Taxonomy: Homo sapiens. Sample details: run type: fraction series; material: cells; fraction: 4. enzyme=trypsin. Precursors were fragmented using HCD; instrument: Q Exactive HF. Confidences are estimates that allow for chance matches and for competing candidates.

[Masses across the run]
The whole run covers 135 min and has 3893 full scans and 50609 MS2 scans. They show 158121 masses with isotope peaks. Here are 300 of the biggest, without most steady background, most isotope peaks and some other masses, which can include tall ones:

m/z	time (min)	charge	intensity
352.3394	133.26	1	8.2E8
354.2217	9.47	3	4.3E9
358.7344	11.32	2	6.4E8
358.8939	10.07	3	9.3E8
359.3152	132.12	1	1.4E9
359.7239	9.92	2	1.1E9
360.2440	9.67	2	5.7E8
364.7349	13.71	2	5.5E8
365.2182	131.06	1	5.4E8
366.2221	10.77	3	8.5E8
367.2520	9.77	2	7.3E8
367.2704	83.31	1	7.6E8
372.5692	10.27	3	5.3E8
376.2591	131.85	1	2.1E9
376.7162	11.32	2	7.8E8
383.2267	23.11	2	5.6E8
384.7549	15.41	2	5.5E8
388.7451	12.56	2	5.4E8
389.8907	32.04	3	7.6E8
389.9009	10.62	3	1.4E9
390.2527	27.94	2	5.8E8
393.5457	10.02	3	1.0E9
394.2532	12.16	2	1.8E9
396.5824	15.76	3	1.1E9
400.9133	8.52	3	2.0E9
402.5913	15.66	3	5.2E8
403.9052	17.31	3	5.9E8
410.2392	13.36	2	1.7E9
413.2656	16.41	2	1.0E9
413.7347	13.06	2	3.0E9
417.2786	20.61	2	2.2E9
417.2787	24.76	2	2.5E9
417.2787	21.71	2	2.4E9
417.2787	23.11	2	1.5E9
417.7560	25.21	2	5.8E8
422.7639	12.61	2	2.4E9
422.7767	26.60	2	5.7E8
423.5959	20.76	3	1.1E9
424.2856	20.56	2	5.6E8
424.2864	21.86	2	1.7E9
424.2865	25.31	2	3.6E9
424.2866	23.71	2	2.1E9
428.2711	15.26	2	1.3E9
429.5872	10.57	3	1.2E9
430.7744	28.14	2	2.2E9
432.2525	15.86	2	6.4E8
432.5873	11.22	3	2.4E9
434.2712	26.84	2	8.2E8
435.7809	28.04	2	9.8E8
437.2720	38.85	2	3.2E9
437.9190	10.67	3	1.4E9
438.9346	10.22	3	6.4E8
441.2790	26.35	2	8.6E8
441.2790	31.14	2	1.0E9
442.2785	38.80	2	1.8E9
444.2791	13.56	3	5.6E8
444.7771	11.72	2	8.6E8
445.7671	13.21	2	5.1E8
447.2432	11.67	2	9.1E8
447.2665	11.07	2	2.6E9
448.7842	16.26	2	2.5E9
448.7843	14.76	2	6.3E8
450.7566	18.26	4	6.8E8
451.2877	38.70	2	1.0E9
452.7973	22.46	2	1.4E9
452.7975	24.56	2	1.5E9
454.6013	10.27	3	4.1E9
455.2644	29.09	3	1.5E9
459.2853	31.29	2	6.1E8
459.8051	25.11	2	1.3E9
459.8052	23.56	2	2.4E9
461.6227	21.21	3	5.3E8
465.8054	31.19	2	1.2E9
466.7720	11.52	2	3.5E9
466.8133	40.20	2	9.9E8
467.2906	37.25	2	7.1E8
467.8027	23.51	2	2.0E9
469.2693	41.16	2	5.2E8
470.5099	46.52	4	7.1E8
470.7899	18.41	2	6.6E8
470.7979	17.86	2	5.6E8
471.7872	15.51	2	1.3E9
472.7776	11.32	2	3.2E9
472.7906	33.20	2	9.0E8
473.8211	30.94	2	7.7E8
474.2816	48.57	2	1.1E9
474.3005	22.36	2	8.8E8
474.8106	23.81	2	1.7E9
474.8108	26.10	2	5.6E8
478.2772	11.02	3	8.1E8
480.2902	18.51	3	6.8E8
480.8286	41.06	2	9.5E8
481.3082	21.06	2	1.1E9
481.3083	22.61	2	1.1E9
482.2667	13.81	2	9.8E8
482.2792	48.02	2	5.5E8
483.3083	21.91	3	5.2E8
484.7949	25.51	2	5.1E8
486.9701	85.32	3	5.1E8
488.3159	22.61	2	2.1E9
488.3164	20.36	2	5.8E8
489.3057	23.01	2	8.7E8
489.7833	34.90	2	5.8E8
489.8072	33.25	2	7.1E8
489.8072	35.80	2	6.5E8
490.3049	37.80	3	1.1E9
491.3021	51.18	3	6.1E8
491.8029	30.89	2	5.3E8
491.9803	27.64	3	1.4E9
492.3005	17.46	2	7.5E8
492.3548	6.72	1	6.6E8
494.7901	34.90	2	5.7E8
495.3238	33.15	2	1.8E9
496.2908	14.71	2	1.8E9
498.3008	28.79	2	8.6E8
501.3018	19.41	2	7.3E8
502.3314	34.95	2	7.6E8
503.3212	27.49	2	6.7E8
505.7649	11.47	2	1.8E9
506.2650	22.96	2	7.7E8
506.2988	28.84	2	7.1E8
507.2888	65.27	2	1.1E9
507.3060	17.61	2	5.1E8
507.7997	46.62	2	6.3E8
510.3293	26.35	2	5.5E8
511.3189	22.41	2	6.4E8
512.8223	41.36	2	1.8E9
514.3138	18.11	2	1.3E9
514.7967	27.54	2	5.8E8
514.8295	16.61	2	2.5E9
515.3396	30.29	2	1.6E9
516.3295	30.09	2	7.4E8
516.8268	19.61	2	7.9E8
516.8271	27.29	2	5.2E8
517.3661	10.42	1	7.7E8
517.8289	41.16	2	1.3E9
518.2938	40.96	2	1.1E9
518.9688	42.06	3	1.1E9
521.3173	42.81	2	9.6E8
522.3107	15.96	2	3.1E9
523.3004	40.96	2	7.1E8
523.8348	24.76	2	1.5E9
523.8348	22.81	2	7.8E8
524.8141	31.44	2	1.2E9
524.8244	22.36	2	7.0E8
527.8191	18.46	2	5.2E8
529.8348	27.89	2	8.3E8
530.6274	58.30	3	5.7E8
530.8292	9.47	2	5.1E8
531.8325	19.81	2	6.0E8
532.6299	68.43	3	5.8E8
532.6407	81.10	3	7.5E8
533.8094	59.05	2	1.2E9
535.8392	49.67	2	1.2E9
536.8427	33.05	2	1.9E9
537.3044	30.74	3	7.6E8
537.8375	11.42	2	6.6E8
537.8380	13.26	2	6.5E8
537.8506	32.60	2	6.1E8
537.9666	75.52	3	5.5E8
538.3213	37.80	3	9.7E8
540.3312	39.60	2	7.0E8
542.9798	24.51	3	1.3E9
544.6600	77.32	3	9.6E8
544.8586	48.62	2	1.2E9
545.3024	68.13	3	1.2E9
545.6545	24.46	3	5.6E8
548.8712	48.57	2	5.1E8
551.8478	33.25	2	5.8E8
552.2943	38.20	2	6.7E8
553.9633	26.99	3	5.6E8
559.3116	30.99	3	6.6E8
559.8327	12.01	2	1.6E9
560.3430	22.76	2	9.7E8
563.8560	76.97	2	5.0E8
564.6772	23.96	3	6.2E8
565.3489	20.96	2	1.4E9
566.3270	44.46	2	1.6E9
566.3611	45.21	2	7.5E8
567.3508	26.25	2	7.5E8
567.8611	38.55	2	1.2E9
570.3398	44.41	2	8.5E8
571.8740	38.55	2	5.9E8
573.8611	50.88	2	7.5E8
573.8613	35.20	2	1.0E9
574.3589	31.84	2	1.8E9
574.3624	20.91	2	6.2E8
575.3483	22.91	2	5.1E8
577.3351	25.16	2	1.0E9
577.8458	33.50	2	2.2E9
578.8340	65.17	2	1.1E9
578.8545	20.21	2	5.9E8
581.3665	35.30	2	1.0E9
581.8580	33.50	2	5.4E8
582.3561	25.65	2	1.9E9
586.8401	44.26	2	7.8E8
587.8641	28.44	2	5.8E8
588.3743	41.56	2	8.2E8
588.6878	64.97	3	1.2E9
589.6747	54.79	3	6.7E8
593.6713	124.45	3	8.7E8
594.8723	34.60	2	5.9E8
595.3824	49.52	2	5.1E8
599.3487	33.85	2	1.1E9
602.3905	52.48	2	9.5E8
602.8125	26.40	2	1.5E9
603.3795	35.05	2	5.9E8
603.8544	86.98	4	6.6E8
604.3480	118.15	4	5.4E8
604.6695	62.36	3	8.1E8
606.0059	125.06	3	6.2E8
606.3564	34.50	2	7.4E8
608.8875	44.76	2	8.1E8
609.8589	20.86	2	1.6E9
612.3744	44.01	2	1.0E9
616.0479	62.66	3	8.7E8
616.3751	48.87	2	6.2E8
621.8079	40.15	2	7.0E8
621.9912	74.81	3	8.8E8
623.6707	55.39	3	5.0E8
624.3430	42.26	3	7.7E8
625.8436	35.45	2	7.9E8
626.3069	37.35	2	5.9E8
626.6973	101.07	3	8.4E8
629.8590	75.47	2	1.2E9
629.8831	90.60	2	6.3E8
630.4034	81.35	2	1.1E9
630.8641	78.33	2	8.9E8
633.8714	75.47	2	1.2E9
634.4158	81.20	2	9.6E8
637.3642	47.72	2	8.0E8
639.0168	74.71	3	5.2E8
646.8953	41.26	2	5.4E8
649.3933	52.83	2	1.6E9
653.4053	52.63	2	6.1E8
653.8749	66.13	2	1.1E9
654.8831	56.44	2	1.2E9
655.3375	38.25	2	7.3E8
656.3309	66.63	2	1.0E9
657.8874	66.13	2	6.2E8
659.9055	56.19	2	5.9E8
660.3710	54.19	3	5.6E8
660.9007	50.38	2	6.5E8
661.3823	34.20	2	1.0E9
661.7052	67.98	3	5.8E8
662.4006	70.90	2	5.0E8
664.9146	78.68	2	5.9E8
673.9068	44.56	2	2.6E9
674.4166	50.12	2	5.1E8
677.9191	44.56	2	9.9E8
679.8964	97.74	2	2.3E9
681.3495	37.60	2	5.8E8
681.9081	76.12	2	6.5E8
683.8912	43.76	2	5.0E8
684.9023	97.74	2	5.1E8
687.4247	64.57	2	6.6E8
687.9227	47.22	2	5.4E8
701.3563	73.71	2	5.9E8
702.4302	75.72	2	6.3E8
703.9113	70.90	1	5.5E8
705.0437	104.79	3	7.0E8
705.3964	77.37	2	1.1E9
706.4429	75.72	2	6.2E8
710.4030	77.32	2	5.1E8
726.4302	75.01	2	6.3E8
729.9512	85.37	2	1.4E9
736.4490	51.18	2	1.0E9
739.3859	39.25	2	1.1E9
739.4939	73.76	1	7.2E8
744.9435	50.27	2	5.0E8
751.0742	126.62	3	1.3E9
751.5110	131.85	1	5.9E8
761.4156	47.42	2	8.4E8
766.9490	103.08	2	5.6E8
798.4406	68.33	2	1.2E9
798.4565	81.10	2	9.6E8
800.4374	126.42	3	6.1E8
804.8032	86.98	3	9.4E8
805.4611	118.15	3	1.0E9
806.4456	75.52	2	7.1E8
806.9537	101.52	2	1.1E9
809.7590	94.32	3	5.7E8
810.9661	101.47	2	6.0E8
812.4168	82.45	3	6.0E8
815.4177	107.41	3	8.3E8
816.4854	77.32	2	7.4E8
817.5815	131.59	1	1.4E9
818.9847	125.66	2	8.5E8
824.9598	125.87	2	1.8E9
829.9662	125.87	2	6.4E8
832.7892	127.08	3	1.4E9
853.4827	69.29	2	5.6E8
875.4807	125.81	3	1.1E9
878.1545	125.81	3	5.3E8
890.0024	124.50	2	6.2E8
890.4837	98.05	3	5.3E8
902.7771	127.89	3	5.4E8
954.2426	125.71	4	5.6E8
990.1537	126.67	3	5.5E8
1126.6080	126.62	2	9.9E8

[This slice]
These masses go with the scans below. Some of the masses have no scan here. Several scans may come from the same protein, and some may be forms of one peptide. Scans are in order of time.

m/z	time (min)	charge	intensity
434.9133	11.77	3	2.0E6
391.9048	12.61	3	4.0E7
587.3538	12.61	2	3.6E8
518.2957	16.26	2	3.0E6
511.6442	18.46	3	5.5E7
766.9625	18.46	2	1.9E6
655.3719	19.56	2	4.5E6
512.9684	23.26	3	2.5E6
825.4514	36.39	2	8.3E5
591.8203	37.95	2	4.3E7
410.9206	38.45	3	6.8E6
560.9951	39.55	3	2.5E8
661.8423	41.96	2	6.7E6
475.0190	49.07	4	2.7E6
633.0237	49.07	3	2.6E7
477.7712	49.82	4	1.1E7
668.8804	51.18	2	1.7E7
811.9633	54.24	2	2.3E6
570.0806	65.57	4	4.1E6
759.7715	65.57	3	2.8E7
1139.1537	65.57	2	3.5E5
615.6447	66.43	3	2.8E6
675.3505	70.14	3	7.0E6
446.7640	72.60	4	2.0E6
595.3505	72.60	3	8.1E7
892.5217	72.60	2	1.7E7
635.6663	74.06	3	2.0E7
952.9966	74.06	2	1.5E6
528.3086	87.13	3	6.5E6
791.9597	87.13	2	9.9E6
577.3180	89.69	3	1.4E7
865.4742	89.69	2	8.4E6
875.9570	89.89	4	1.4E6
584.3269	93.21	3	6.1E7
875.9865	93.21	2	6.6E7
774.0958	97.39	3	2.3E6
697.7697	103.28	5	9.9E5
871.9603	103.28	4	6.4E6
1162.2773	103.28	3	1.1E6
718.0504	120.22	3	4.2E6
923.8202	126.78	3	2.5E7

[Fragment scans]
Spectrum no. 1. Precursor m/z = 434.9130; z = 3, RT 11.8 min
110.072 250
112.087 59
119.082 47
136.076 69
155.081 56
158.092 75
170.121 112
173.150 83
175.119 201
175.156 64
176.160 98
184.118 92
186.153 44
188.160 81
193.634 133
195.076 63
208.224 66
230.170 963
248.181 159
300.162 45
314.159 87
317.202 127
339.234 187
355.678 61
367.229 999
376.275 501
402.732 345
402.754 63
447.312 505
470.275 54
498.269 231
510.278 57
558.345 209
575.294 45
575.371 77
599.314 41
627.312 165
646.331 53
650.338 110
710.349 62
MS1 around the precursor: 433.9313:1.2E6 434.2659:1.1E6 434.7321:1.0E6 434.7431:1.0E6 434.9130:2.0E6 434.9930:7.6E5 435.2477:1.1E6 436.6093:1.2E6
Ions assigned:
mz,ion
367.229,b1
230.170,whole tag
447.312,y2
376.275,y1
110.072,imm(H)
498.269,b2
558.345,y3-NH3
339.234,a1
627.312,b3
184.118,b1 2+
314.159,b3 2+
575.371,y3
710.349,b4-H2O
355.678,b4-H2O 2+
470.275,a2
599.314,a3
Candidate: [TMT6plex]-HMETQAK[TMT6plex] [99%]
Protein: Laminin subunit alpha-3 (LAMA3, Q16787)

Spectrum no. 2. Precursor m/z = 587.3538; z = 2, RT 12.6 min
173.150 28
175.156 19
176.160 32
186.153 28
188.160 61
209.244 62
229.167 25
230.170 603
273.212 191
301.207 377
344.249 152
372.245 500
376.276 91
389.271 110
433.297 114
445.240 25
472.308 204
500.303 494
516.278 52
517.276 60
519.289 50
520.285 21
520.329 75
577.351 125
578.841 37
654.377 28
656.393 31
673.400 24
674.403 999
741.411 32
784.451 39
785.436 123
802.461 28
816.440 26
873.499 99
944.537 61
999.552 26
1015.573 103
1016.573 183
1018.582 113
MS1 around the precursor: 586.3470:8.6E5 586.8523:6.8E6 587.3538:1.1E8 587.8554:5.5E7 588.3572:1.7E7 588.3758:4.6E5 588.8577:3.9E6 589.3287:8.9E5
Ions assigned:
mz,ion
674.403,y5
230.170,whole tag
372.245,b2
500.303,b3
301.207,b1
472.308,a3
273.212,a1
344.249,a2
577.351,y4
785.436,y6-NH3
433.297,y2
873.499,y7
376.276,y1
520.329,y3
784.451,y6-H2O
578.841,prec-NH3 2+
741.411,b6
656.393,y5-H2O
802.461,y6
654.377,b5
Candidate: [TMT6plex]-AAQPGSGK[TMT6plex] [99%]
Protein: Lupus La protein (SSB, P05455)

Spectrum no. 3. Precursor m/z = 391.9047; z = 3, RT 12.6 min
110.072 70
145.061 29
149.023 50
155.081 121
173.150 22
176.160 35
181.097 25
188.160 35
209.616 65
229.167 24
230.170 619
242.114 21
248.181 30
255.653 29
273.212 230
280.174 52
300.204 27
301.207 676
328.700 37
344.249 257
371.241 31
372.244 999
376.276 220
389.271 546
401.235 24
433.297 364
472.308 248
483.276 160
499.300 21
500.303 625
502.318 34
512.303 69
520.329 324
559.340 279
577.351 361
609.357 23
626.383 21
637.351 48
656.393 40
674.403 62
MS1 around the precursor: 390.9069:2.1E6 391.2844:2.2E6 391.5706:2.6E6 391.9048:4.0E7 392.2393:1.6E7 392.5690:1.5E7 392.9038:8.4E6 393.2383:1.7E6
Same neutral mass as scan 2, in a different charge state and at about the same time. Recurring here: scan 2's b1, b2, b3, y1, y2, y3, y4 and y5.
Ions assigned:
mz,ion
372.244,b2
301.207,b1
500.303,b3
230.170,whole tag
433.297,y2
577.351,y4
520.329,y3
559.340,y4-H2O
344.249,a2
472.308,a3
273.212,a1
376.276,y1
483.276,b3-NH3
155.081,int(PG)
674.403,y5
280.174,y4-H2O 2+
637.351,b5-NH3
656.393,y5-H2O
328.700,y5-H2O 2+
502.318,y3-H2O
145.061,int(GS)
242.114,int(PGS)
Candidate: [TMT6plex]-AAQPGSGK[TMT6plex] [99%]
Protein: Lupus La protein (SSB, P05455)

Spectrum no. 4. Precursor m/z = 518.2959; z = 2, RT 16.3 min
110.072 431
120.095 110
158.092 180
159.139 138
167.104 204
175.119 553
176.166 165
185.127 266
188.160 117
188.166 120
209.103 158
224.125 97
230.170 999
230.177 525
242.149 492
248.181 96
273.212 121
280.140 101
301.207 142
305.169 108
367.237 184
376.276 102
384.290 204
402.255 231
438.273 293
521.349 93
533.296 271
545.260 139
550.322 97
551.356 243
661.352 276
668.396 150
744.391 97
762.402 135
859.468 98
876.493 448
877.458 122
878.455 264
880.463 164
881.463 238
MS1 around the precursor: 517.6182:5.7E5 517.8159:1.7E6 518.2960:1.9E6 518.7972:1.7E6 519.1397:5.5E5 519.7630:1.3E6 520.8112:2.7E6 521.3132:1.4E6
Ions assigned:
mz,ion
230.170,whole tag
175.119,y1
661.352,b4
533.296,b3
402.255,b2
158.092,y1-NH3
301.207,b1
762.402,b5
273.212,a1
744.391,b5-H2O
Candidate: [TMT6plex]-ATMQTVR [99%]
Protein: Inositol polyphosphate-5-phosphatase A (INPP5A, Q14642)

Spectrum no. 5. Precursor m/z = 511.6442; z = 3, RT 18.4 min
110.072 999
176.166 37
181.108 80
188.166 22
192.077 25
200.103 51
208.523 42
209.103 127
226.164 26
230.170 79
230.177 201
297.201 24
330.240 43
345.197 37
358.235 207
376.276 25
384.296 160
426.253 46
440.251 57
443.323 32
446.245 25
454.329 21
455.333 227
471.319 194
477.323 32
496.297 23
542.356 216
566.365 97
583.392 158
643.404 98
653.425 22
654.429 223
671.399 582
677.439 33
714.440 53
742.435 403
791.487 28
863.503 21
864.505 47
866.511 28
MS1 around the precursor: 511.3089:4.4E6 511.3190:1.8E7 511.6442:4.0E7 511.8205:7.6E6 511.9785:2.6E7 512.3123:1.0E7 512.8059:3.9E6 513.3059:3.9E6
Ions assigned:
mz,ion
671.399,b4
542.356,b3
358.235,b1
471.319,b2
643.404,a4
330.240,a1
443.323,a2
376.276,y1
496.297,y6 2+
Candidate: [TMT6plex]-QLAEEILMK[TMT6plex] [85%]
Protein: GRB2-related adapter protein-like (GRAPL, Q8TC17) (or a close relative)

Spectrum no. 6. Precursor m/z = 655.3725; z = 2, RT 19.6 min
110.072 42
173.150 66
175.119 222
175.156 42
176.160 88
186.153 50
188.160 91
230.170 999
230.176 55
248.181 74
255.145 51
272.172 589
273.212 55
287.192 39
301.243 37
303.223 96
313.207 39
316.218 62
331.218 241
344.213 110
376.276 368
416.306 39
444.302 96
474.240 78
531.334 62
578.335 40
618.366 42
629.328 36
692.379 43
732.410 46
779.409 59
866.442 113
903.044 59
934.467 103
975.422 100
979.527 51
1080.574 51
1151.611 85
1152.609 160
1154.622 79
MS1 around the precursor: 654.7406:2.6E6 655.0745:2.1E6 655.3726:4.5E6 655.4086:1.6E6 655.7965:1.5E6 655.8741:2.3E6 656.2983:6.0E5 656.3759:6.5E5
Ions assigned:
mz,ion
230.170,whole tag
376.276,y1
331.218,b1
866.442,y6
934.467,b7
303.223,a1
444.302,b2
531.334,b3
779.409,y5
979.527,y7
732.410,b5
692.379,y4
618.366,b4
578.335,y3
416.306,a2
Candidate: [TMT6plex]-TLSSNSDK[TMT6plex] [99%]
Protein: Laminin subunit alpha-3 (LAMA3, Q16787)

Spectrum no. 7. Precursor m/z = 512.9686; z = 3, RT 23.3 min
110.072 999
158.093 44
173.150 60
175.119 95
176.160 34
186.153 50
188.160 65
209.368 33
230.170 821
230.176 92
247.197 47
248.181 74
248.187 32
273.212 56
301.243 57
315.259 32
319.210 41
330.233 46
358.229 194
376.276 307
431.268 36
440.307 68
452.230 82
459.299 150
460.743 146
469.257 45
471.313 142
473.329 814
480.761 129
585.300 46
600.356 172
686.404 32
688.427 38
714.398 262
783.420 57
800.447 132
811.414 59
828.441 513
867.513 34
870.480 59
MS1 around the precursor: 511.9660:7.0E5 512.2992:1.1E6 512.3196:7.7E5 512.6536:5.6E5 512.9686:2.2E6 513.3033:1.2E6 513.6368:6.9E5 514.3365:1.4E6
Ions assigned:
mz,ion
110.072,imm(H)
230.170,whole tag
473.329,y2
828.441,b5
376.276,y1
714.398,b4
358.229,b1
600.356,b3
471.313,b2
800.447,a5
811.414,b5-NH3
330.233,a1
686.404,a4
Candidate: [TMT6plex]-QLENNHVPK[TMT6plex] [99%]
Protein: Oxidoreductase NAD-binding domain-containing protein 1 (OXNAD1, Q96HP4)

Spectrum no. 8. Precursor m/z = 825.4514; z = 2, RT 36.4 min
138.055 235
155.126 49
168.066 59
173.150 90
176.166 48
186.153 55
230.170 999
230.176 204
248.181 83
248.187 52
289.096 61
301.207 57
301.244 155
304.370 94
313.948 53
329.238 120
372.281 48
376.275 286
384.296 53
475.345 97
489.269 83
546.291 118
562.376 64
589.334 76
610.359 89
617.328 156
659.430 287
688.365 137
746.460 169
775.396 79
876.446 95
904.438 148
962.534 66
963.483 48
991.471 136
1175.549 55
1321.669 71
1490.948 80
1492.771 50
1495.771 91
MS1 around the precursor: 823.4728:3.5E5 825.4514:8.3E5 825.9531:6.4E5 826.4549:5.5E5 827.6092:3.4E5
Ions assigned:
mz,ion
230.170,whole tag
659.430,y4
376.275,y1
746.460,y5
617.328,b4
301.244,a1
904.438,b7
688.365,b5
991.471,b8
329.238,b1
546.291,b3
475.345,y2
876.446,a7
489.269,b2
775.396,b6
589.334,a4
1321.669,y11
962.534,y7
562.376,y3
289.096,int(C[Carbamidomethyl]GA)
1175.549,b10
963.483,a8
Candidate: [TMT6plex]-VC[Carbamidomethyl]GAASESPSVK[TMT6plex] [99%]
Protein: Oxidoreductase NAD-binding domain-containing protein 1 (OXNAD1, Q96HP4)

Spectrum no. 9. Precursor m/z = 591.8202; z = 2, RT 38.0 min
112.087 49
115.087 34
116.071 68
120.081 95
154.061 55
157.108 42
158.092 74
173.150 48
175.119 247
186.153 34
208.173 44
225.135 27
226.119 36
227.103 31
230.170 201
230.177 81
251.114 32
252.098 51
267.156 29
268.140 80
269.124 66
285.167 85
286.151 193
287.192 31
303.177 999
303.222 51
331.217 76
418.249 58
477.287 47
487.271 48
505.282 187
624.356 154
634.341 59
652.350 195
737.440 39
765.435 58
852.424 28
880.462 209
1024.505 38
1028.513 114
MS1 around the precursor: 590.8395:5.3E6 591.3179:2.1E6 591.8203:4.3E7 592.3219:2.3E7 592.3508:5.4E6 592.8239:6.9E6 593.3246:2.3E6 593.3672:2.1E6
Ions assigned:
mz,ion
303.177,y2
175.119,y1
880.462,b6
230.170,whole tag
652.350,b4
286.151,y2-NH3
505.282,b3
624.356,a4
120.081,imm(F)
285.167,y2-H2O
331.217,b1
158.092,y1-NH3
634.341,b4-H2O
418.249,b2
765.435,b5
303.222,a1
112.087,imm(R-NH3)
487.271,b3-H2O
477.287,a3
157.108,y1-H2O
737.440,a5
852.424,y7
Candidate: [TMT6plex]-TSSFLDQR [99%]
Protein: Endothelin-converting enzyme 1 (ECE1, P42892)

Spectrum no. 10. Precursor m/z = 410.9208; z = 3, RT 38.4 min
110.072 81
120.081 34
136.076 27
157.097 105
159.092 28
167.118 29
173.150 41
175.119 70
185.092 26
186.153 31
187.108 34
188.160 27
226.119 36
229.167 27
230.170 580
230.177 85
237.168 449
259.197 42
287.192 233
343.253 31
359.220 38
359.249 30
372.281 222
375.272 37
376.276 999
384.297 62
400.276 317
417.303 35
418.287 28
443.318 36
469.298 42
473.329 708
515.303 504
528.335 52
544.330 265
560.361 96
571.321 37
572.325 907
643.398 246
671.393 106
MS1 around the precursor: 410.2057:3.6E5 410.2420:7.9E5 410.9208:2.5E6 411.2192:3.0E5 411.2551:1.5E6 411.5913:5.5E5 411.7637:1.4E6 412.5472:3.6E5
Ions assigned:
mz,ion
376.276,y1
473.329,y2
230.170,whole tag
237.168,y2 2+
544.330,b3
643.398,b4
359.249,y1-NH3
Candidate: [TMT6plex]-NSIVDPK[TMT6plex] [90%]
Protein: 1-phosphatidylinositol 4,5-bisphosphate phosphodiesterase delta-1 (PLCD1, P51178)

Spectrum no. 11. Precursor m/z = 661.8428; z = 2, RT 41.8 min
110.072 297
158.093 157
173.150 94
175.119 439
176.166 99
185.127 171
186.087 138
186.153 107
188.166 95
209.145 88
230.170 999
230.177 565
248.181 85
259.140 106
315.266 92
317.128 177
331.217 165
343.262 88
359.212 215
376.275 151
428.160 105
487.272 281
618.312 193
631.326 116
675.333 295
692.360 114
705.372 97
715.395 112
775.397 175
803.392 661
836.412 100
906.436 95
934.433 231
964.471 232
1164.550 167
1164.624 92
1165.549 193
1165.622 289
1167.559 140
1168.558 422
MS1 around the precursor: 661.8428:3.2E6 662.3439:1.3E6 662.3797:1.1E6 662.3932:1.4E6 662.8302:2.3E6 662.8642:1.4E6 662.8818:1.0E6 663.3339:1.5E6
Ions assigned:
mz,ion
230.170,whole tag
803.392,b5
175.119,y1
675.333,b4
487.272,b2
964.471,y8
934.433,b6
359.212,b1
618.312,b3
317.128,int(QMG)
775.397,a5
331.217,a1
158.093,y1-NH3
631.326,y5-NH3
259.140,y2-NH3
836.412,y7
705.372,y6
906.436,a6
Candidate: [TMT6plex]-EQMGQMLTR [99%]
Protein: Transcriptional regulator QRICH1 (QRICH1, Q2TAL8)

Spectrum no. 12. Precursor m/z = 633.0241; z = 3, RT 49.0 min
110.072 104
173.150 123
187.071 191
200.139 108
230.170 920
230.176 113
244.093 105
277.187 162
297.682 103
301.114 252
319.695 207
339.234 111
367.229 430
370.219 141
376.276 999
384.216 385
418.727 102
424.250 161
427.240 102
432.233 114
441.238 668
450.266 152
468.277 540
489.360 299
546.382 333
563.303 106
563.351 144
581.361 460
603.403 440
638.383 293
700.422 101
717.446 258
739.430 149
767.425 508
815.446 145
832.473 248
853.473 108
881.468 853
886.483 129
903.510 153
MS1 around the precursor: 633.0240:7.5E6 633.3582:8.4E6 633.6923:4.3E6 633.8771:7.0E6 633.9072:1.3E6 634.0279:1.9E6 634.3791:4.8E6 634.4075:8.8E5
Ions assigned:
mz,ion
376.276,y1
230.170,whole tag
881.468,b6
441.238,b6 2+
468.277,b2
767.425,b5
581.361,b3
603.403,y4
367.229,b1
384.216,b5 2+
546.382,y3
489.360,y2
638.383,b4
717.446,y5
301.114,int(GEN)
832.473,y6
319.695,b4 2+
187.071,int(GE)
903.510,y7
450.266,b2-H2O
739.430,a5
815.446,y6-NH3
563.351,b3-H2O
886.483,y7-NH3
432.233,b6-H2O 2+
339.234,a1
853.473,a6
244.093,int(EN)
110.072,imm(H)
700.422,y5-NH3
Candidate: [TMT6plex]-HTLGENIADNGGLK[TMT6plex] [99%]
Protein: Endothelin-converting enzyme 1 (ECE1, P42892)

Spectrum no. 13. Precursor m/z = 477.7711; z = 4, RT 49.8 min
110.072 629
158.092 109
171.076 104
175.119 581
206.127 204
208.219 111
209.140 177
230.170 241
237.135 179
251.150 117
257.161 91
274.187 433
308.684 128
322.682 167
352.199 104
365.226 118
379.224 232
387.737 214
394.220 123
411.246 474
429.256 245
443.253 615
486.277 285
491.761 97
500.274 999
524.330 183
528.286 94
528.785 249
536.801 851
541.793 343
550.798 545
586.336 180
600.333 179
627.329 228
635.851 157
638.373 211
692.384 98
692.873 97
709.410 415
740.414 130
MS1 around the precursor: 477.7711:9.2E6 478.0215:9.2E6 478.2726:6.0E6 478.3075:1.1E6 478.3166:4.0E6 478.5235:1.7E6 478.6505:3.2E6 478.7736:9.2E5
Ions assigned:
mz,ion
500.274,b6 2+
110.072,imm(H)
443.253,b5 2+
175.119,y1
550.798,b7 2+
411.246,y3
274.187,y2
709.410,y6
541.793,b7-H2O 2+
230.170,whole tag
379.224,b4 2+
627.329,b3-NH3
638.373,y5
206.127,y3 2+
524.330,y4
237.135,int(HV)
600.333,b8 2+
209.140,int(HV-CO)
322.682,b3 2+
635.851,b9 2+
740.414,b4-NH3
394.220,y3-NH3
251.150,int(LH)
158.092,y1-NH3
692.384,y6-NH3
692.873,b10 2+
491.761,b6-NH3 2+
257.161,y2-NH3
Candidate: [TMT6plex]-ERELQNTVANLHVR [99%]
Protein: Secretory carrier-associated membrane protein 2 (SCAMP2, O15127)

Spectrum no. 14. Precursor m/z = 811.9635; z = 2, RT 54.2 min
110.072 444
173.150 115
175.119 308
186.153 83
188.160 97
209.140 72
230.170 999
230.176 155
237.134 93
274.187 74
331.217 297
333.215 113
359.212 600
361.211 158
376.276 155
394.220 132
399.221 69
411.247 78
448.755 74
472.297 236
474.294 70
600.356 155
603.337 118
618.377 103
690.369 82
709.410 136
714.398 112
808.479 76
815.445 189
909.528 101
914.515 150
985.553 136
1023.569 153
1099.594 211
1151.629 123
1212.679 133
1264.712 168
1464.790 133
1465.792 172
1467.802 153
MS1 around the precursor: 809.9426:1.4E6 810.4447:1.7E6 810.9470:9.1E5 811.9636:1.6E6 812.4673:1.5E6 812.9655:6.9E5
Relative to scan 13, the neutral mass is about 285.14 Da lighter. Recurring here: that scan's y1, y2, y3 and y6.
Ions assigned:
mz,ion
230.170,whole tag
359.212,b1
110.072,imm(H)
175.119,y1
331.217,a1
472.297,b2
1099.594,b8
815.445,b5
1264.712,y11
600.356,b3
1023.569,y9
914.515,b6
985.553,b7
709.410,y6
1212.679,b9
394.220,y3-NH3
1151.629,y10
714.398,b4
909.528,y8
237.134,int(HV)
411.247,y3
808.479,y7
274.187,y2
209.140,int(HV-CO)
Candidate: [TMT6plex]-ELQNTVANLHVR [99%]
Protein: Secretory carrier-associated membrane protein 2 (SCAMP2, O15127)

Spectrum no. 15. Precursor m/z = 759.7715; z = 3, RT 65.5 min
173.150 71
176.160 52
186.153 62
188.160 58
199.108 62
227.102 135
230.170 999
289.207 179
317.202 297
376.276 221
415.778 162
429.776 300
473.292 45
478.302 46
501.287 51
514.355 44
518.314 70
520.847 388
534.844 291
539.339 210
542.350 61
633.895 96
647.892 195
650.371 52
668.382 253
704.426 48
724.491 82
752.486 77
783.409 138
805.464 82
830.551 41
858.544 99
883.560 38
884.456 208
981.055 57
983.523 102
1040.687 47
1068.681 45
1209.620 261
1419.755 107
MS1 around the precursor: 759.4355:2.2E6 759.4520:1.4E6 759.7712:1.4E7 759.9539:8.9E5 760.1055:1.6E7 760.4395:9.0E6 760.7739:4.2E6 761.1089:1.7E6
Ions assigned:
mz,ion
230.170,whole tag
429.776,b4 2+
317.202,b1
534.844,b6 2+
1209.620,y8
668.382,y3
376.276,y1
539.339,y2
884.456,y5
647.892,b8 2+
289.207,a1
783.409,y4
227.102,int(PE)
1419.755,y10
983.523,y6
858.544,b4
805.464,b11 2+
752.486,int(PSK[TMT6plex]PL)
199.108,int(PE-CO)
542.350,int(PSK[TMT6plex])
981.055,y13 2+
650.371,y3-H2O
501.287,b3
1040.687,a6
478.302,b5 2+
1068.681,b6
473.292,a3
830.551,a4
Candidate: [TMT6plex]-SPSK[TMT6plex]PLPEVTDEYK[TMT6plex] [99%]
Protein: Lupus La protein (SSB, P05455)

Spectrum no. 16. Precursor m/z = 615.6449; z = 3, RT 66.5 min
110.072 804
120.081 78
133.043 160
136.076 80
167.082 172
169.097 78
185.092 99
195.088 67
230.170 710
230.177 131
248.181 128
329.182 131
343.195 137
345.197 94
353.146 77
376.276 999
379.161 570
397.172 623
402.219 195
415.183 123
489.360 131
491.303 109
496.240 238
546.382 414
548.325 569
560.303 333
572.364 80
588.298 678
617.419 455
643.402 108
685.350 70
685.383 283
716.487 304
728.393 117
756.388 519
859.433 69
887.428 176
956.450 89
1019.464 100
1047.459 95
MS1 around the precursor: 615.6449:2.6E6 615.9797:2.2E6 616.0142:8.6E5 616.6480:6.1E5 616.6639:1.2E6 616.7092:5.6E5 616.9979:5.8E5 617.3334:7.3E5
Ions assigned:
mz,ion
376.276,y1
110.072,imm(H)
230.170,whole tag
588.298,b3
548.325,y3
756.388,b5
560.303,a3
685.383,y4
402.219,b2
887.428,b6
133.043,imm(C(cam))
343.195,y4 2+
728.393,a5
491.303,y2
1019.464,a7
1047.459,b7
345.197,b1
169.097,int(PA)
685.350,b4
859.433,a6
195.088,int(HG)
Candidate: [TMT6plex]-DGWPAMC[Carbamidomethyl]IHGDK[TMT6plex] [99%]
Protein: Probable ATP-dependent RNA helicase DDX17 (DDX17, Q92841)

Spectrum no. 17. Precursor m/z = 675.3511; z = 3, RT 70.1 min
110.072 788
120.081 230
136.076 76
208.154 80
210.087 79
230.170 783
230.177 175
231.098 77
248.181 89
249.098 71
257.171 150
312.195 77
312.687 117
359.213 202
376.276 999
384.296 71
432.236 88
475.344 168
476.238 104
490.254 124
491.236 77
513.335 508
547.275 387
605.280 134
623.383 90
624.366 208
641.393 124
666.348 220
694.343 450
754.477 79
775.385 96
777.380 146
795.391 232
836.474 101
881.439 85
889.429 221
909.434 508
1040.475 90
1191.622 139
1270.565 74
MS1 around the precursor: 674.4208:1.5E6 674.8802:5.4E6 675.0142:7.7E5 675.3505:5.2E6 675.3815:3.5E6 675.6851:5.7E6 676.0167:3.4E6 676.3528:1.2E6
Ions assigned:
mz,ion
376.276,y1
110.072,imm(H)
230.170,whole tag
513.335,y2
909.434,b6
694.343,b4
547.275,b3
795.391,b5
120.081,imm(F)
666.348,a4
624.366,y3-NH3
359.213,b1
257.171,y2 2+
777.380,b5-H2O
490.254,b2
641.393,y3
312.687,y3-NH3 2+
623.383,y3-H2O
1040.475,b7
881.439,a6
754.477,y4
231.098,int(TE)
1270.565,b9
Candidate: [TMT6plex]-EMGFTNMTEIQHK[TMT6plex] [99%]
Protein: ATP-dependent RNA helicase DDX18 (DDX18, Q9NVP1)

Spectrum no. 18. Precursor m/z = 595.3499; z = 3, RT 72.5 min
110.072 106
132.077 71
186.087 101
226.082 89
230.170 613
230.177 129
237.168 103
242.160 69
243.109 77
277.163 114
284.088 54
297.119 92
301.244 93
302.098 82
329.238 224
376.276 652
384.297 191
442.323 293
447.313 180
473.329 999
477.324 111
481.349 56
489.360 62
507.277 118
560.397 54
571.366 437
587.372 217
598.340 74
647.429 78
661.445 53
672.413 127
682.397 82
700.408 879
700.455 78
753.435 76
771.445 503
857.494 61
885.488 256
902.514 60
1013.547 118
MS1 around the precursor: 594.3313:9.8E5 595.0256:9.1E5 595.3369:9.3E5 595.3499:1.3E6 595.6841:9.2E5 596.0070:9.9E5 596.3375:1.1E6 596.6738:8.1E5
Ions assigned:
mz,ion
473.329,y2
700.408,b4
376.276,y1
230.170,whole tag
771.445,b5
571.366,b3
442.323,b2
885.488,b6
329.238,b1
587.372,y3
672.413,a4
1013.547,b7
237.168,y2 2+
186.087,int(AN)
301.244,a1
682.397,b4-H2O
700.455,y4
243.109,int(NQ)
753.435,b5-H2O
598.340,y9-H2O 2+
857.494,a6
Candidate: [TMT6plex]-VLEEANQAINPK[TMT6plex] [99%]
Protein: Probable ATP-dependent RNA helicase DDX17 (DDX17, Q92841)

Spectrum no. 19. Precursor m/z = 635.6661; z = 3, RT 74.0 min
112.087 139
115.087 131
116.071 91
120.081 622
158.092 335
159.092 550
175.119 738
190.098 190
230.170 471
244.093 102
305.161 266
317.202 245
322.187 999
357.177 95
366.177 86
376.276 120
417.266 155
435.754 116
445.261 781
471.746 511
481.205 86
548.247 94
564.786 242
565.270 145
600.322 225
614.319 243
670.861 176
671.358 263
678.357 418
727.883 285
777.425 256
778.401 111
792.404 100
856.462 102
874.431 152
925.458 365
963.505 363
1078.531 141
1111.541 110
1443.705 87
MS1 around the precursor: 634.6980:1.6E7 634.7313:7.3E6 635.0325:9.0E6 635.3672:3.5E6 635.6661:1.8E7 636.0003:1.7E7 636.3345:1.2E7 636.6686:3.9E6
Ions assigned:
mz,ion
322.187,y2
445.261,b2
175.119,y1
120.081,imm(F)
159.092,imm(W)
471.746,b6 2+
230.170,whole tag
678.357,y5
925.458,b6-NH3
963.505,y7
158.092,y1-NH3
727.883,b10 2+
305.161,y2-NH3
671.358,b4
777.425,y6
317.202,b1
614.319,b8 2+
564.786,b7 2+
670.861,b9 2+
417.266,a2
565.270,y4
1078.531,y8
112.087,imm(R-NH3)
1111.541,b7-NH3
244.093,int(NE)
792.404,b11 2+
357.177,int(LNE)
548.247,y4-NH3
1443.705,y11-NH3
Candidate: [TMT6plex]-SQPERDWVLNEFR [99%]
Protein: Probable ATP-dependent RNA helicase DDX17 (DDX17, Q92841)

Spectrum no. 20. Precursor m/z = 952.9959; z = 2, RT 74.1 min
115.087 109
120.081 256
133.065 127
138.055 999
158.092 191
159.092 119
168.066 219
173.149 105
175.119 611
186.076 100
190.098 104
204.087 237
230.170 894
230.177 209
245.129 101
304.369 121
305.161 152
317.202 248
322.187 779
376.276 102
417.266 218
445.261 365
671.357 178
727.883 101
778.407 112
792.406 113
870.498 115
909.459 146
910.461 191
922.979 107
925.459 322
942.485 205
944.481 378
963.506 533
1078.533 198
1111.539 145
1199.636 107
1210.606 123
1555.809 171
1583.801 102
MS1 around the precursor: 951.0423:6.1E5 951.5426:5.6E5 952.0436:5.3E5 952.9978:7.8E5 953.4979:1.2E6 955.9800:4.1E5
Same neutral mass as scan 19, at another charge and at about the same time. The peaks in common include that scan's b2, b4, b10 2+, b11 2+, y1, y2, y7 and y8.
Ions assigned:
mz,ion
230.170,whole tag
322.187,y2
175.119,y1
963.506,y7
944.481,prec-NH3 2+
445.261,b2
925.459,b6-NH3
120.081,imm(F)
317.202,b1
417.266,a2
942.485,b6
1078.533,y8
158.092,y1-NH3
671.357,b4
1555.809,a11
305.161,y2-NH3
1111.539,b7-NH3
1210.606,b8-NH3
159.092,imm(W)
792.406,b11 2+
1583.801,b11
727.883,b10 2+
Candidate: [TMT6plex]-SQPERDWVLNEFR [99%]
Protein: Probable ATP-dependent RNA helicase DDX17 (DDX17, Q92841)

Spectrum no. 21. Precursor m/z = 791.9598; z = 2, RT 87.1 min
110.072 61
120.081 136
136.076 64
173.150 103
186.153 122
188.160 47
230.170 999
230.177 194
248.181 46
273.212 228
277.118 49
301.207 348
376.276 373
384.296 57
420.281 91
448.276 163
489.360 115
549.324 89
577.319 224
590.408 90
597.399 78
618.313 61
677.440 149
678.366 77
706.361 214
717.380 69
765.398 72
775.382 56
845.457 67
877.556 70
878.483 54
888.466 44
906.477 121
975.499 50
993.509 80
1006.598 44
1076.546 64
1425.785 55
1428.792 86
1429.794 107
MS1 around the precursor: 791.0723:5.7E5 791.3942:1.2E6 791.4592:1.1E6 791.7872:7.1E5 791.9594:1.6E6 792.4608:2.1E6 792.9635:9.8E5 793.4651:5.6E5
Ions assigned:
mz,ion
230.170,whole tag
376.276,y1
301.207,b1
273.212,a1
577.319,b3
706.361,b4
448.276,b2
677.440,y4
120.081,imm(F)
906.477,b6
489.360,y2
420.281,a2
590.408,y3
549.324,a3
993.509,b7
678.366,a4
877.556,y6
1076.546,b8-H2O
775.382,b5-H2O
878.483,a6
975.499,b7-H2O
277.118,int(FE)
1006.598,y7
888.466,b6-H2O
Candidate: [TMT6plex]-AFEESLSTLK[TMT6plex] [99%]
Protein: Endothelin-converting enzyme 1 (ECE1, P42892)

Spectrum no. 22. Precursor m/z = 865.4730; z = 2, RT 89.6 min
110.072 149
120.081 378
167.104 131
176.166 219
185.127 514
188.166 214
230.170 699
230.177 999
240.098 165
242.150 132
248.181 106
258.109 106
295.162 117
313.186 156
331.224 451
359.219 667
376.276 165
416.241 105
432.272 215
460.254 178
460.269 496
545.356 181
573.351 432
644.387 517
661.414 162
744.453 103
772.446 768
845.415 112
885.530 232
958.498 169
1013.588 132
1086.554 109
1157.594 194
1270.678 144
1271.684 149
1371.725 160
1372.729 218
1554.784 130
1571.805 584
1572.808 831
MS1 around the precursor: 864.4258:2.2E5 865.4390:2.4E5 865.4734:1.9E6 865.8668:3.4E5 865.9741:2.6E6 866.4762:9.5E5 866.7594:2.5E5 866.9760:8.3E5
Ions assigned:
mz,ion
230.170,whole tag
359.219,b1
331.224,a1
1372.729,y12 isotope
432.272,a2
460.254,b2
1371.725,y12
1271.684,y11 isotope
1270.678,y11
1013.588,y9
744.453,y6
Candidate: [TMT6plex]-ETEQTPALIM[Oxidation]VPR [90%]
Protein: Zinc finger protein basonuclin-1 (BNC1, Q01954)

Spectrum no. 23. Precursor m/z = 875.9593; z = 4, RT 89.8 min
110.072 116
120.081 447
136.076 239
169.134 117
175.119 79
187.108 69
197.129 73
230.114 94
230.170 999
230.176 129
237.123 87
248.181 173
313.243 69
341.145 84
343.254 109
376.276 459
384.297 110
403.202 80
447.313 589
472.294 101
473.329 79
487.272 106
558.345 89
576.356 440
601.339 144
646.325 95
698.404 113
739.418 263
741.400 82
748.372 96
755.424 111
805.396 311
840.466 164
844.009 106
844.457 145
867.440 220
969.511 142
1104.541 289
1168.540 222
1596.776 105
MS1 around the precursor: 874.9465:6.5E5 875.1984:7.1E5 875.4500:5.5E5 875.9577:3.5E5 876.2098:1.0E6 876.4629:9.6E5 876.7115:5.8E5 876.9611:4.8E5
Ions assigned:
mz,ion
230.170,whole tag
447.313,y2
376.276,y1
120.081,imm(F)
576.356,y3
805.396,b5
1104.541,b8-CH4SO
739.418,y4
136.076,imm(Y)
1168.540,b8
840.466,y5
601.339,b3
969.511,y6
169.134,int(PV-CO)
698.404,int(PENK[TMT6plex])
343.254,b1
472.294,b2
748.372,b4
558.345,y3-H2O
341.145,int(PEN)
741.400,b5-CH4SO
197.129,int(PV)
187.108,int(VS)
Candidate: [TMT6plex]-LEEM[Oxidation]GFTDVGPENK[TMT6plex]PVSVQETYEAK[TMT6plex] [99%]
Protein: Septin-10 (SEPTIN10, Q9P0V9)

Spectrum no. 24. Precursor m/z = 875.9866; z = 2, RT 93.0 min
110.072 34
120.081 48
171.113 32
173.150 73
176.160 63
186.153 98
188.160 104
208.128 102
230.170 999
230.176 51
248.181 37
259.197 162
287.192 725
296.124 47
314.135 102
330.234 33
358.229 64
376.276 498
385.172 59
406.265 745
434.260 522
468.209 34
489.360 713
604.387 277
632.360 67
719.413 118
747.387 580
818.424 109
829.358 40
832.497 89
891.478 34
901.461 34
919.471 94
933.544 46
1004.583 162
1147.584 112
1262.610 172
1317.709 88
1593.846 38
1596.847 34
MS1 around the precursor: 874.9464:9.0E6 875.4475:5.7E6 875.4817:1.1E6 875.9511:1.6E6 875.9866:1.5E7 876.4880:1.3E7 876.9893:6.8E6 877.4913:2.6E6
Ions assigned:
mz,ion
230.170,whole tag
406.265,a2
287.192,b1
489.360,y2
747.387,b5
434.260,b2
376.276,y1
604.387,y3
1262.610,b10
259.197,a1
1004.583,y7
719.413,y4
1147.584,b9
818.424,b6
314.135,int(PTD)
919.471,b7
832.497,y5
1317.709,y10
632.360,b4
385.172,int(PTDA)
120.081,imm(F)
296.124,int(PTD-H2O)
933.544,y6
901.461,b7-H2O
891.478,a7
Candidate: [TMT6plex]-GFPTDATLDDIK[TMT6plex] [99%]
Protein: Lupus La protein (SSB, P05455)

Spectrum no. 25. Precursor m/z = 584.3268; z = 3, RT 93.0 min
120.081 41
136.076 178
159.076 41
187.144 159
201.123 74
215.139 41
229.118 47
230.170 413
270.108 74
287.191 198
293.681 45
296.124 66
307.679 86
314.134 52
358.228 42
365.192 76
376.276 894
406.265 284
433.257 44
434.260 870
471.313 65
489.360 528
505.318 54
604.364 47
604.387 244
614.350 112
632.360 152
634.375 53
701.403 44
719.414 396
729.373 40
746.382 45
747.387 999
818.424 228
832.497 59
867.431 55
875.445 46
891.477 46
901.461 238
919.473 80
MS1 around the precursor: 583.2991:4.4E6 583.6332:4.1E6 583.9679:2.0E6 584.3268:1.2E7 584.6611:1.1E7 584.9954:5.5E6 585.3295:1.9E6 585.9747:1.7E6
Same neutral mass as scan 24, in a different charge state and at about the same time. Recurring here: that scan's b5, b6, b7, y1, y2, y3, y4 and y5.
Ions assigned:
mz,ion
747.387,b5
376.276,y1
434.260,b2
489.360,y2
230.170,whole tag
719.414,y4
406.265,a2
604.387,y3
901.461,b7-H2O
818.424,b6
287.191,b1
187.144,int(TL-CO)
632.360,b4
614.350,b4-H2O
919.473,b7
201.123,int(LD-CO)
296.124,int(PTD-H2O)
832.497,y5
314.134,int(PTD)
229.118,int(LD)
604.364,a4
891.477,a7
701.403,y4-H2O
215.139,int(TL)
120.081,imm(F)
729.373,b5-H2O
Candidate: [TMT6plex]-GFPTDATLDDIK[TMT6plex] [99%]
Protein: Lupus La protein (SSB, P05455)

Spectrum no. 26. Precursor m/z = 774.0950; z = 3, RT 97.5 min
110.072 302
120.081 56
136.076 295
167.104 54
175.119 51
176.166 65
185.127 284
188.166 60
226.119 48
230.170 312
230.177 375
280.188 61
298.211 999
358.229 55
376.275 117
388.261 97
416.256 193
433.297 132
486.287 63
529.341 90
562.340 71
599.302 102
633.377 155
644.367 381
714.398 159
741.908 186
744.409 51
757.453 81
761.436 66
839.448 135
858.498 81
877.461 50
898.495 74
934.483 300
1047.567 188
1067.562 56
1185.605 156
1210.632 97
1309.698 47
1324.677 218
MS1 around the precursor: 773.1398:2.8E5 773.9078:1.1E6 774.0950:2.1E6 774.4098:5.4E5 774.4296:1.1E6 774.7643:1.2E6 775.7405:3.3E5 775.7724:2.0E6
Ions assigned:
mz,ion
230.170,whole tag
110.072,imm(H)
934.483,b6
136.076,imm(Y)
1047.567,b7
714.398,b4
633.377,y4
433.297,y2
376.275,y1
1210.632,b8
898.495,y6
562.340,y3
761.436,y5
486.287,b2
358.229,b1
744.409,y5-NH3
877.461,b5
1309.698,b9
Candidate: [TMT6plex]-QQLDYGIYVIHQAEGK[TMT6plex] [99%]
Protein: Beta-1,4-galactosyltransferase 4 (B4GALT4, O60513)

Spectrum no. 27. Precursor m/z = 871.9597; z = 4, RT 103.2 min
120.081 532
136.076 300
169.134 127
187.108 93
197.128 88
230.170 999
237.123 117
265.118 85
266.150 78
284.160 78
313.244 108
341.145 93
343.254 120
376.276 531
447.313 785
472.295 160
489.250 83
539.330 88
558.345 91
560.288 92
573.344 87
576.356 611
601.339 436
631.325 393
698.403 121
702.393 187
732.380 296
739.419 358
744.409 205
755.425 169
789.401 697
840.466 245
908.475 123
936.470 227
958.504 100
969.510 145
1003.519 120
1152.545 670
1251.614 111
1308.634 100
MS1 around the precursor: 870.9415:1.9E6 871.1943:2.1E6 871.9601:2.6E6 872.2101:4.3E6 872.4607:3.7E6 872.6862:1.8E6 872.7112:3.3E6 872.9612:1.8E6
Relative to scan 23, this peptide measures about 16.00 Da lighter. The peaks in common include scan 23's b2, b3, y1, y2, y3, y4, y5 and y6. Shifted by that mass: scan 23's b4 to 732.380, b5 to 789.401, b8 to 1152.545.
Ions assigned:
mz,ion
230.170,whole tag
447.313,y2
789.401,b5
1152.545,b8
576.356,y3
120.081,imm(F)
376.276,y1
601.339,b3
739.419,y4
136.076,imm(Y)
732.380,b4
840.466,y5
936.470,b6
472.295,b2
969.510,y6
169.134,int(PV-CO)
908.475,a6
698.403,int(PENK[TMT6plex])
343.254,b1
1003.519,b14 2+
237.123,int(TY-CO)
1251.614,b9
1308.634,b10
341.145,int(PEN)
187.108,int(VS)
558.345,y3-H2O
197.128,int(PV)
573.344,a3
265.118,int(TY)
266.150,int(PVS-H2O)
284.160,int(PVS)
Candidate: [TMT6plex]-LEEMGFTDVGPENK[TMT6plex]PVSVQETYEAK[TMT6plex] [99%]
Protein: Septin-10 (SEPTIN10, Q9P0V9)

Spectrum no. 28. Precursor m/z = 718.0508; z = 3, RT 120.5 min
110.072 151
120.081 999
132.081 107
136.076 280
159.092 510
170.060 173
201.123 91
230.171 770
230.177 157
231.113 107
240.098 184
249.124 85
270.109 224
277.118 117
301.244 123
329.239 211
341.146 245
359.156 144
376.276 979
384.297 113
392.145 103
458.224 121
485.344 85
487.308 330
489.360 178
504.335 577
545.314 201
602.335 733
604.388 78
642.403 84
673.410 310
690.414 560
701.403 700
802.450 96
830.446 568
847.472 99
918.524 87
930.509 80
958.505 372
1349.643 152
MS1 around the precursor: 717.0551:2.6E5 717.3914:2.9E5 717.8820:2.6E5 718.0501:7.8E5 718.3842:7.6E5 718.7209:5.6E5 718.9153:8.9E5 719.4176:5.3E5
Ions assigned:
mz,ion
120.081,imm(F)
376.276,y1
230.171,whole tag
602.335,b4
701.403,b5
504.335,y2
830.446,b6
690.414,y3
159.092,imm(W)
958.505,b7
487.308,y2-NH3
673.410,a5
329.239,b1
545.314,b3
1349.643,b10
301.244,a1
277.118,int(FE)
392.145,int(FED)
802.450,a6
918.524,y5
249.124,int(FE-CO)
930.509,a7
Candidate: [TMT6plex]-VSEGVEQFEDIWQK[TMT6plex] [99%]
Protein: CCR4-NOT transcription complex subunit 3 (CNOT3, O75175)

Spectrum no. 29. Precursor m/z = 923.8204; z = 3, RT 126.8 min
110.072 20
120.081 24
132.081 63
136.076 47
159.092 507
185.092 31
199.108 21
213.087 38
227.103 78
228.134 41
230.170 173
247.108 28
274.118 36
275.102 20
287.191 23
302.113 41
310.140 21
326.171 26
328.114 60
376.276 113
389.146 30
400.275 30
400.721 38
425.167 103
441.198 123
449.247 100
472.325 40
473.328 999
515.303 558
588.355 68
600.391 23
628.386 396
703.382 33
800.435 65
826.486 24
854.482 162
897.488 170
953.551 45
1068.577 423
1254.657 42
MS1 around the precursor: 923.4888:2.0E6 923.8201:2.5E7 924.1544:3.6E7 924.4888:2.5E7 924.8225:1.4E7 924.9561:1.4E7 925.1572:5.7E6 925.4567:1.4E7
Ions assigned:
mz,ion
473.328,y2
515.303,b3
159.092,imm(W)
1068.577,b8
628.386,b4
230.170,whole tag
897.488,y6
854.482,b6
441.198,int(PEVD)
376.276,y1
425.167,int(DPPD)
449.247,y6 2+
227.103,int(PE)
588.355,y3
800.435,y5
328.114,int(PDD)
136.076,imm(Y)
953.551,b7
1254.657,b9
302.113,int(DW)
228.134,int(VQ)
213.087,int(DP)
400.721,y5 2+
274.118,int(DW-CO)
703.382,y4
185.092,int(DP-CO)
400.275,b2
326.171,int(DIP)
826.486,a6
600.391,a4
287.191,b1
310.140,int(DPP)
199.108,int(PE-CO)
Candidate: [TMT6plex]-GLDIPEVDWIVQYDPPDDPK[TMT6plex] [99%]
Protein: ATP-dependent RNA helicase DDX18 (DDX18, Q9NVP1)

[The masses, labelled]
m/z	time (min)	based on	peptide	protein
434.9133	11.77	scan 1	[TMT6plex]-HMETQAK[TMT6plex]	LAMA3
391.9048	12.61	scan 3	[TMT6plex]-AAQPGSGK[TMT6plex]	SSB
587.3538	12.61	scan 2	[TMT6plex]-AAQPGSGK[TMT6plex]	SSB
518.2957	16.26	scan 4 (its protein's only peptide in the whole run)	[TMT6plex]-ATMQTVR	INPP5A (rests on one peptide)
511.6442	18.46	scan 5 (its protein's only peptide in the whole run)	[TMT6plex]-QLAEEILMK[TMT6plex]	GRAPL (or a close relative) (rests on one peptide)
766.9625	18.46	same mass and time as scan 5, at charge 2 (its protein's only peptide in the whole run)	[TMT6plex]-QLAEEILMK[TMT6plex]	GRAPL (or a close relative) (rests on one peptide)
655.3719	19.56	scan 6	[TMT6plex]-TLSSNSDK[TMT6plex]	LAMA3
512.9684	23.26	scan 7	[TMT6plex]-QLENNHVPK[TMT6plex]	OXNAD1
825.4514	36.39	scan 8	[TMT6plex]-VC[Carbamidomethyl]GAASESPSVK[TMT6plex]	OXNAD1
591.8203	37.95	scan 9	[TMT6plex]-TSSFLDQR	ECE1
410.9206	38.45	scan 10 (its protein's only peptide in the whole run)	[TMT6plex]-NSIVDPK[TMT6plex]	PLCD1 (rests on one peptide)
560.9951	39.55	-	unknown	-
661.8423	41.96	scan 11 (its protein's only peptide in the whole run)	[TMT6plex]-EQMGQMLTR	QRICH1 (rests on one peptide)
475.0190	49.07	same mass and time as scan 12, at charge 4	[TMT6plex]-HTLGENIADNGGLK[TMT6plex]	ECE1
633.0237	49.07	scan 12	[TMT6plex]-HTLGENIADNGGLK[TMT6plex]	ECE1
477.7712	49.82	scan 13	[TMT6plex]-ERELQNTVANLHVR	SCAMP2
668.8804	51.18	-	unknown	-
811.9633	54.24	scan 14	[TMT6plex]-ELQNTVANLHVR	SCAMP2
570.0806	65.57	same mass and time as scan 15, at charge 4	[TMT6plex]-SPSK[TMT6plex]PLPEVTDEYK[TMT6plex]	SSB
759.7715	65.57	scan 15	[TMT6plex]-SPSK[TMT6plex]PLPEVTDEYK[TMT6plex]	SSB
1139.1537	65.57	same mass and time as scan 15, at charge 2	[TMT6plex]-SPSK[TMT6plex]PLPEVTDEYK[TMT6plex]	SSB
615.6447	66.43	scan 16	[TMT6plex]-DGWPAMC[Carbamidomethyl]IHGDK[TMT6plex]	DDX17
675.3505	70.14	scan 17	[TMT6plex]-EMGFTNMTEIQHK[TMT6plex]	DDX18
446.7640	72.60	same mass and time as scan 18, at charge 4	[TMT6plex]-VLEEANQAINPK[TMT6plex]	DDX17
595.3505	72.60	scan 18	[TMT6plex]-VLEEANQAINPK[TMT6plex]	DDX17
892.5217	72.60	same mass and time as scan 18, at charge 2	[TMT6plex]-VLEEANQAINPK[TMT6plex]	DDX17
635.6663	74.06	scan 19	[TMT6plex]-SQPERDWVLNEFR	DDX17
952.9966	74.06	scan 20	[TMT6plex]-SQPERDWVLNEFR	DDX17
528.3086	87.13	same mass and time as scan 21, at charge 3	[TMT6plex]-AFEESLSTLK[TMT6plex]	ECE1
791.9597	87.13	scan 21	[TMT6plex]-AFEESLSTLK[TMT6plex]	ECE1
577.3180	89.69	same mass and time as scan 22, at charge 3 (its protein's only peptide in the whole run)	[TMT6plex]-ETEQTPALIM[Oxidation]VPR	BNC1 (rests on one peptide)
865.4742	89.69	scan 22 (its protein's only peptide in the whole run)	[TMT6plex]-ETEQTPALIM[Oxidation]VPR	BNC1 (rests on one peptide)
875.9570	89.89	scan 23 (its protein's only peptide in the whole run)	[TMT6plex]-LEEM[Oxidation]GFTDVGPENK[TMT6plex]PVSVQETYEAK[TMT6plex]	SEPTIN10 (rests on one peptide)
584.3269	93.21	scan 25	[TMT6plex]-GFPTDATLDDIK[TMT6plex]	SSB
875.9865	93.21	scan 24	[TMT6plex]-GFPTDATLDDIK[TMT6plex]	SSB
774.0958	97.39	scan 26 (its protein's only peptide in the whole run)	[TMT6plex]-QQLDYGIYVIHQAEGK[TMT6plex]	B4GALT4 (rests on one peptide)
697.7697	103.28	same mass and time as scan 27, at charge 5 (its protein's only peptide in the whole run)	[TMT6plex]-LEEMGFTDVGPENK[TMT6plex]PVSVQETYEAK[TMT6plex]	SEPTIN10 (rests on one peptide)
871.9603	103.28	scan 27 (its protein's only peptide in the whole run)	[TMT6plex]-LEEMGFTDVGPENK[TMT6plex]PVSVQETYEAK[TMT6plex]	SEPTIN10 (rests on one peptide)
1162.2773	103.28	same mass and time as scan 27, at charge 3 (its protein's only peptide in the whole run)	[TMT6plex]-LEEMGFTDVGPENK[TMT6plex]PVSVQETYEAK[TMT6plex]	SEPTIN10 (rests on one peptide)
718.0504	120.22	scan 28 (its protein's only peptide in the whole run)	[TMT6plex]-VSEGVEQFEDIWQK[TMT6plex]	CNOT3 (rests on one peptide)
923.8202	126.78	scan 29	[TMT6plex]-GLDIPEVDWIVQYDPPDDPK[TMT6plex]	DDX18

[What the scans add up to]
- Scans 1 and 6: 2 peptides of Laminin subunit alpha-3 (LAMA3, Q16787). These scans cover residues 1862-1868 and 2218-2225 of its 3333 residues.
- Scans 2, 3, 15, 24 and 25: 3 peptides of Lupus La protein (SSB, P05455). These scans cover residues 92-105, 117-128 and 345-352 of its 408 residues.
- Scans 7 and 8: 2 peptides of Oxidoreductase NAD-binding domain-containing protein 1 (OXNAD1, Q96HP4). These scans cover residues 68-79 and 295-303 of its 312 residues.
- Scans 9, 12 and 21: 3 peptides of Endothelin-converting enzyme 1 (ECE1, P42892). These scans cover residues 402-409, 474-483 and 663-676 of its 770 residues.
- Scans 13 and 14: 2 peptides of Secretory carrier-associated membrane protein 2 (SCAMP2, O15127). These scans cover residues 103-116 of its 329 residues.
- Scans 16, 18, 19 and 20: 3 peptides of Probable ATP-dependent RNA helicase DDX17 (DDX17, Q92841). These scans cover residues 441-465 and 536-547 of its 729 residues.
- Scans 17 and 29: 2 peptides of ATP-dependent RNA helicase DDX18 (DDX18, Q9NVP1). These scans cover residues 196-208 and 488-507 of its 670 residues.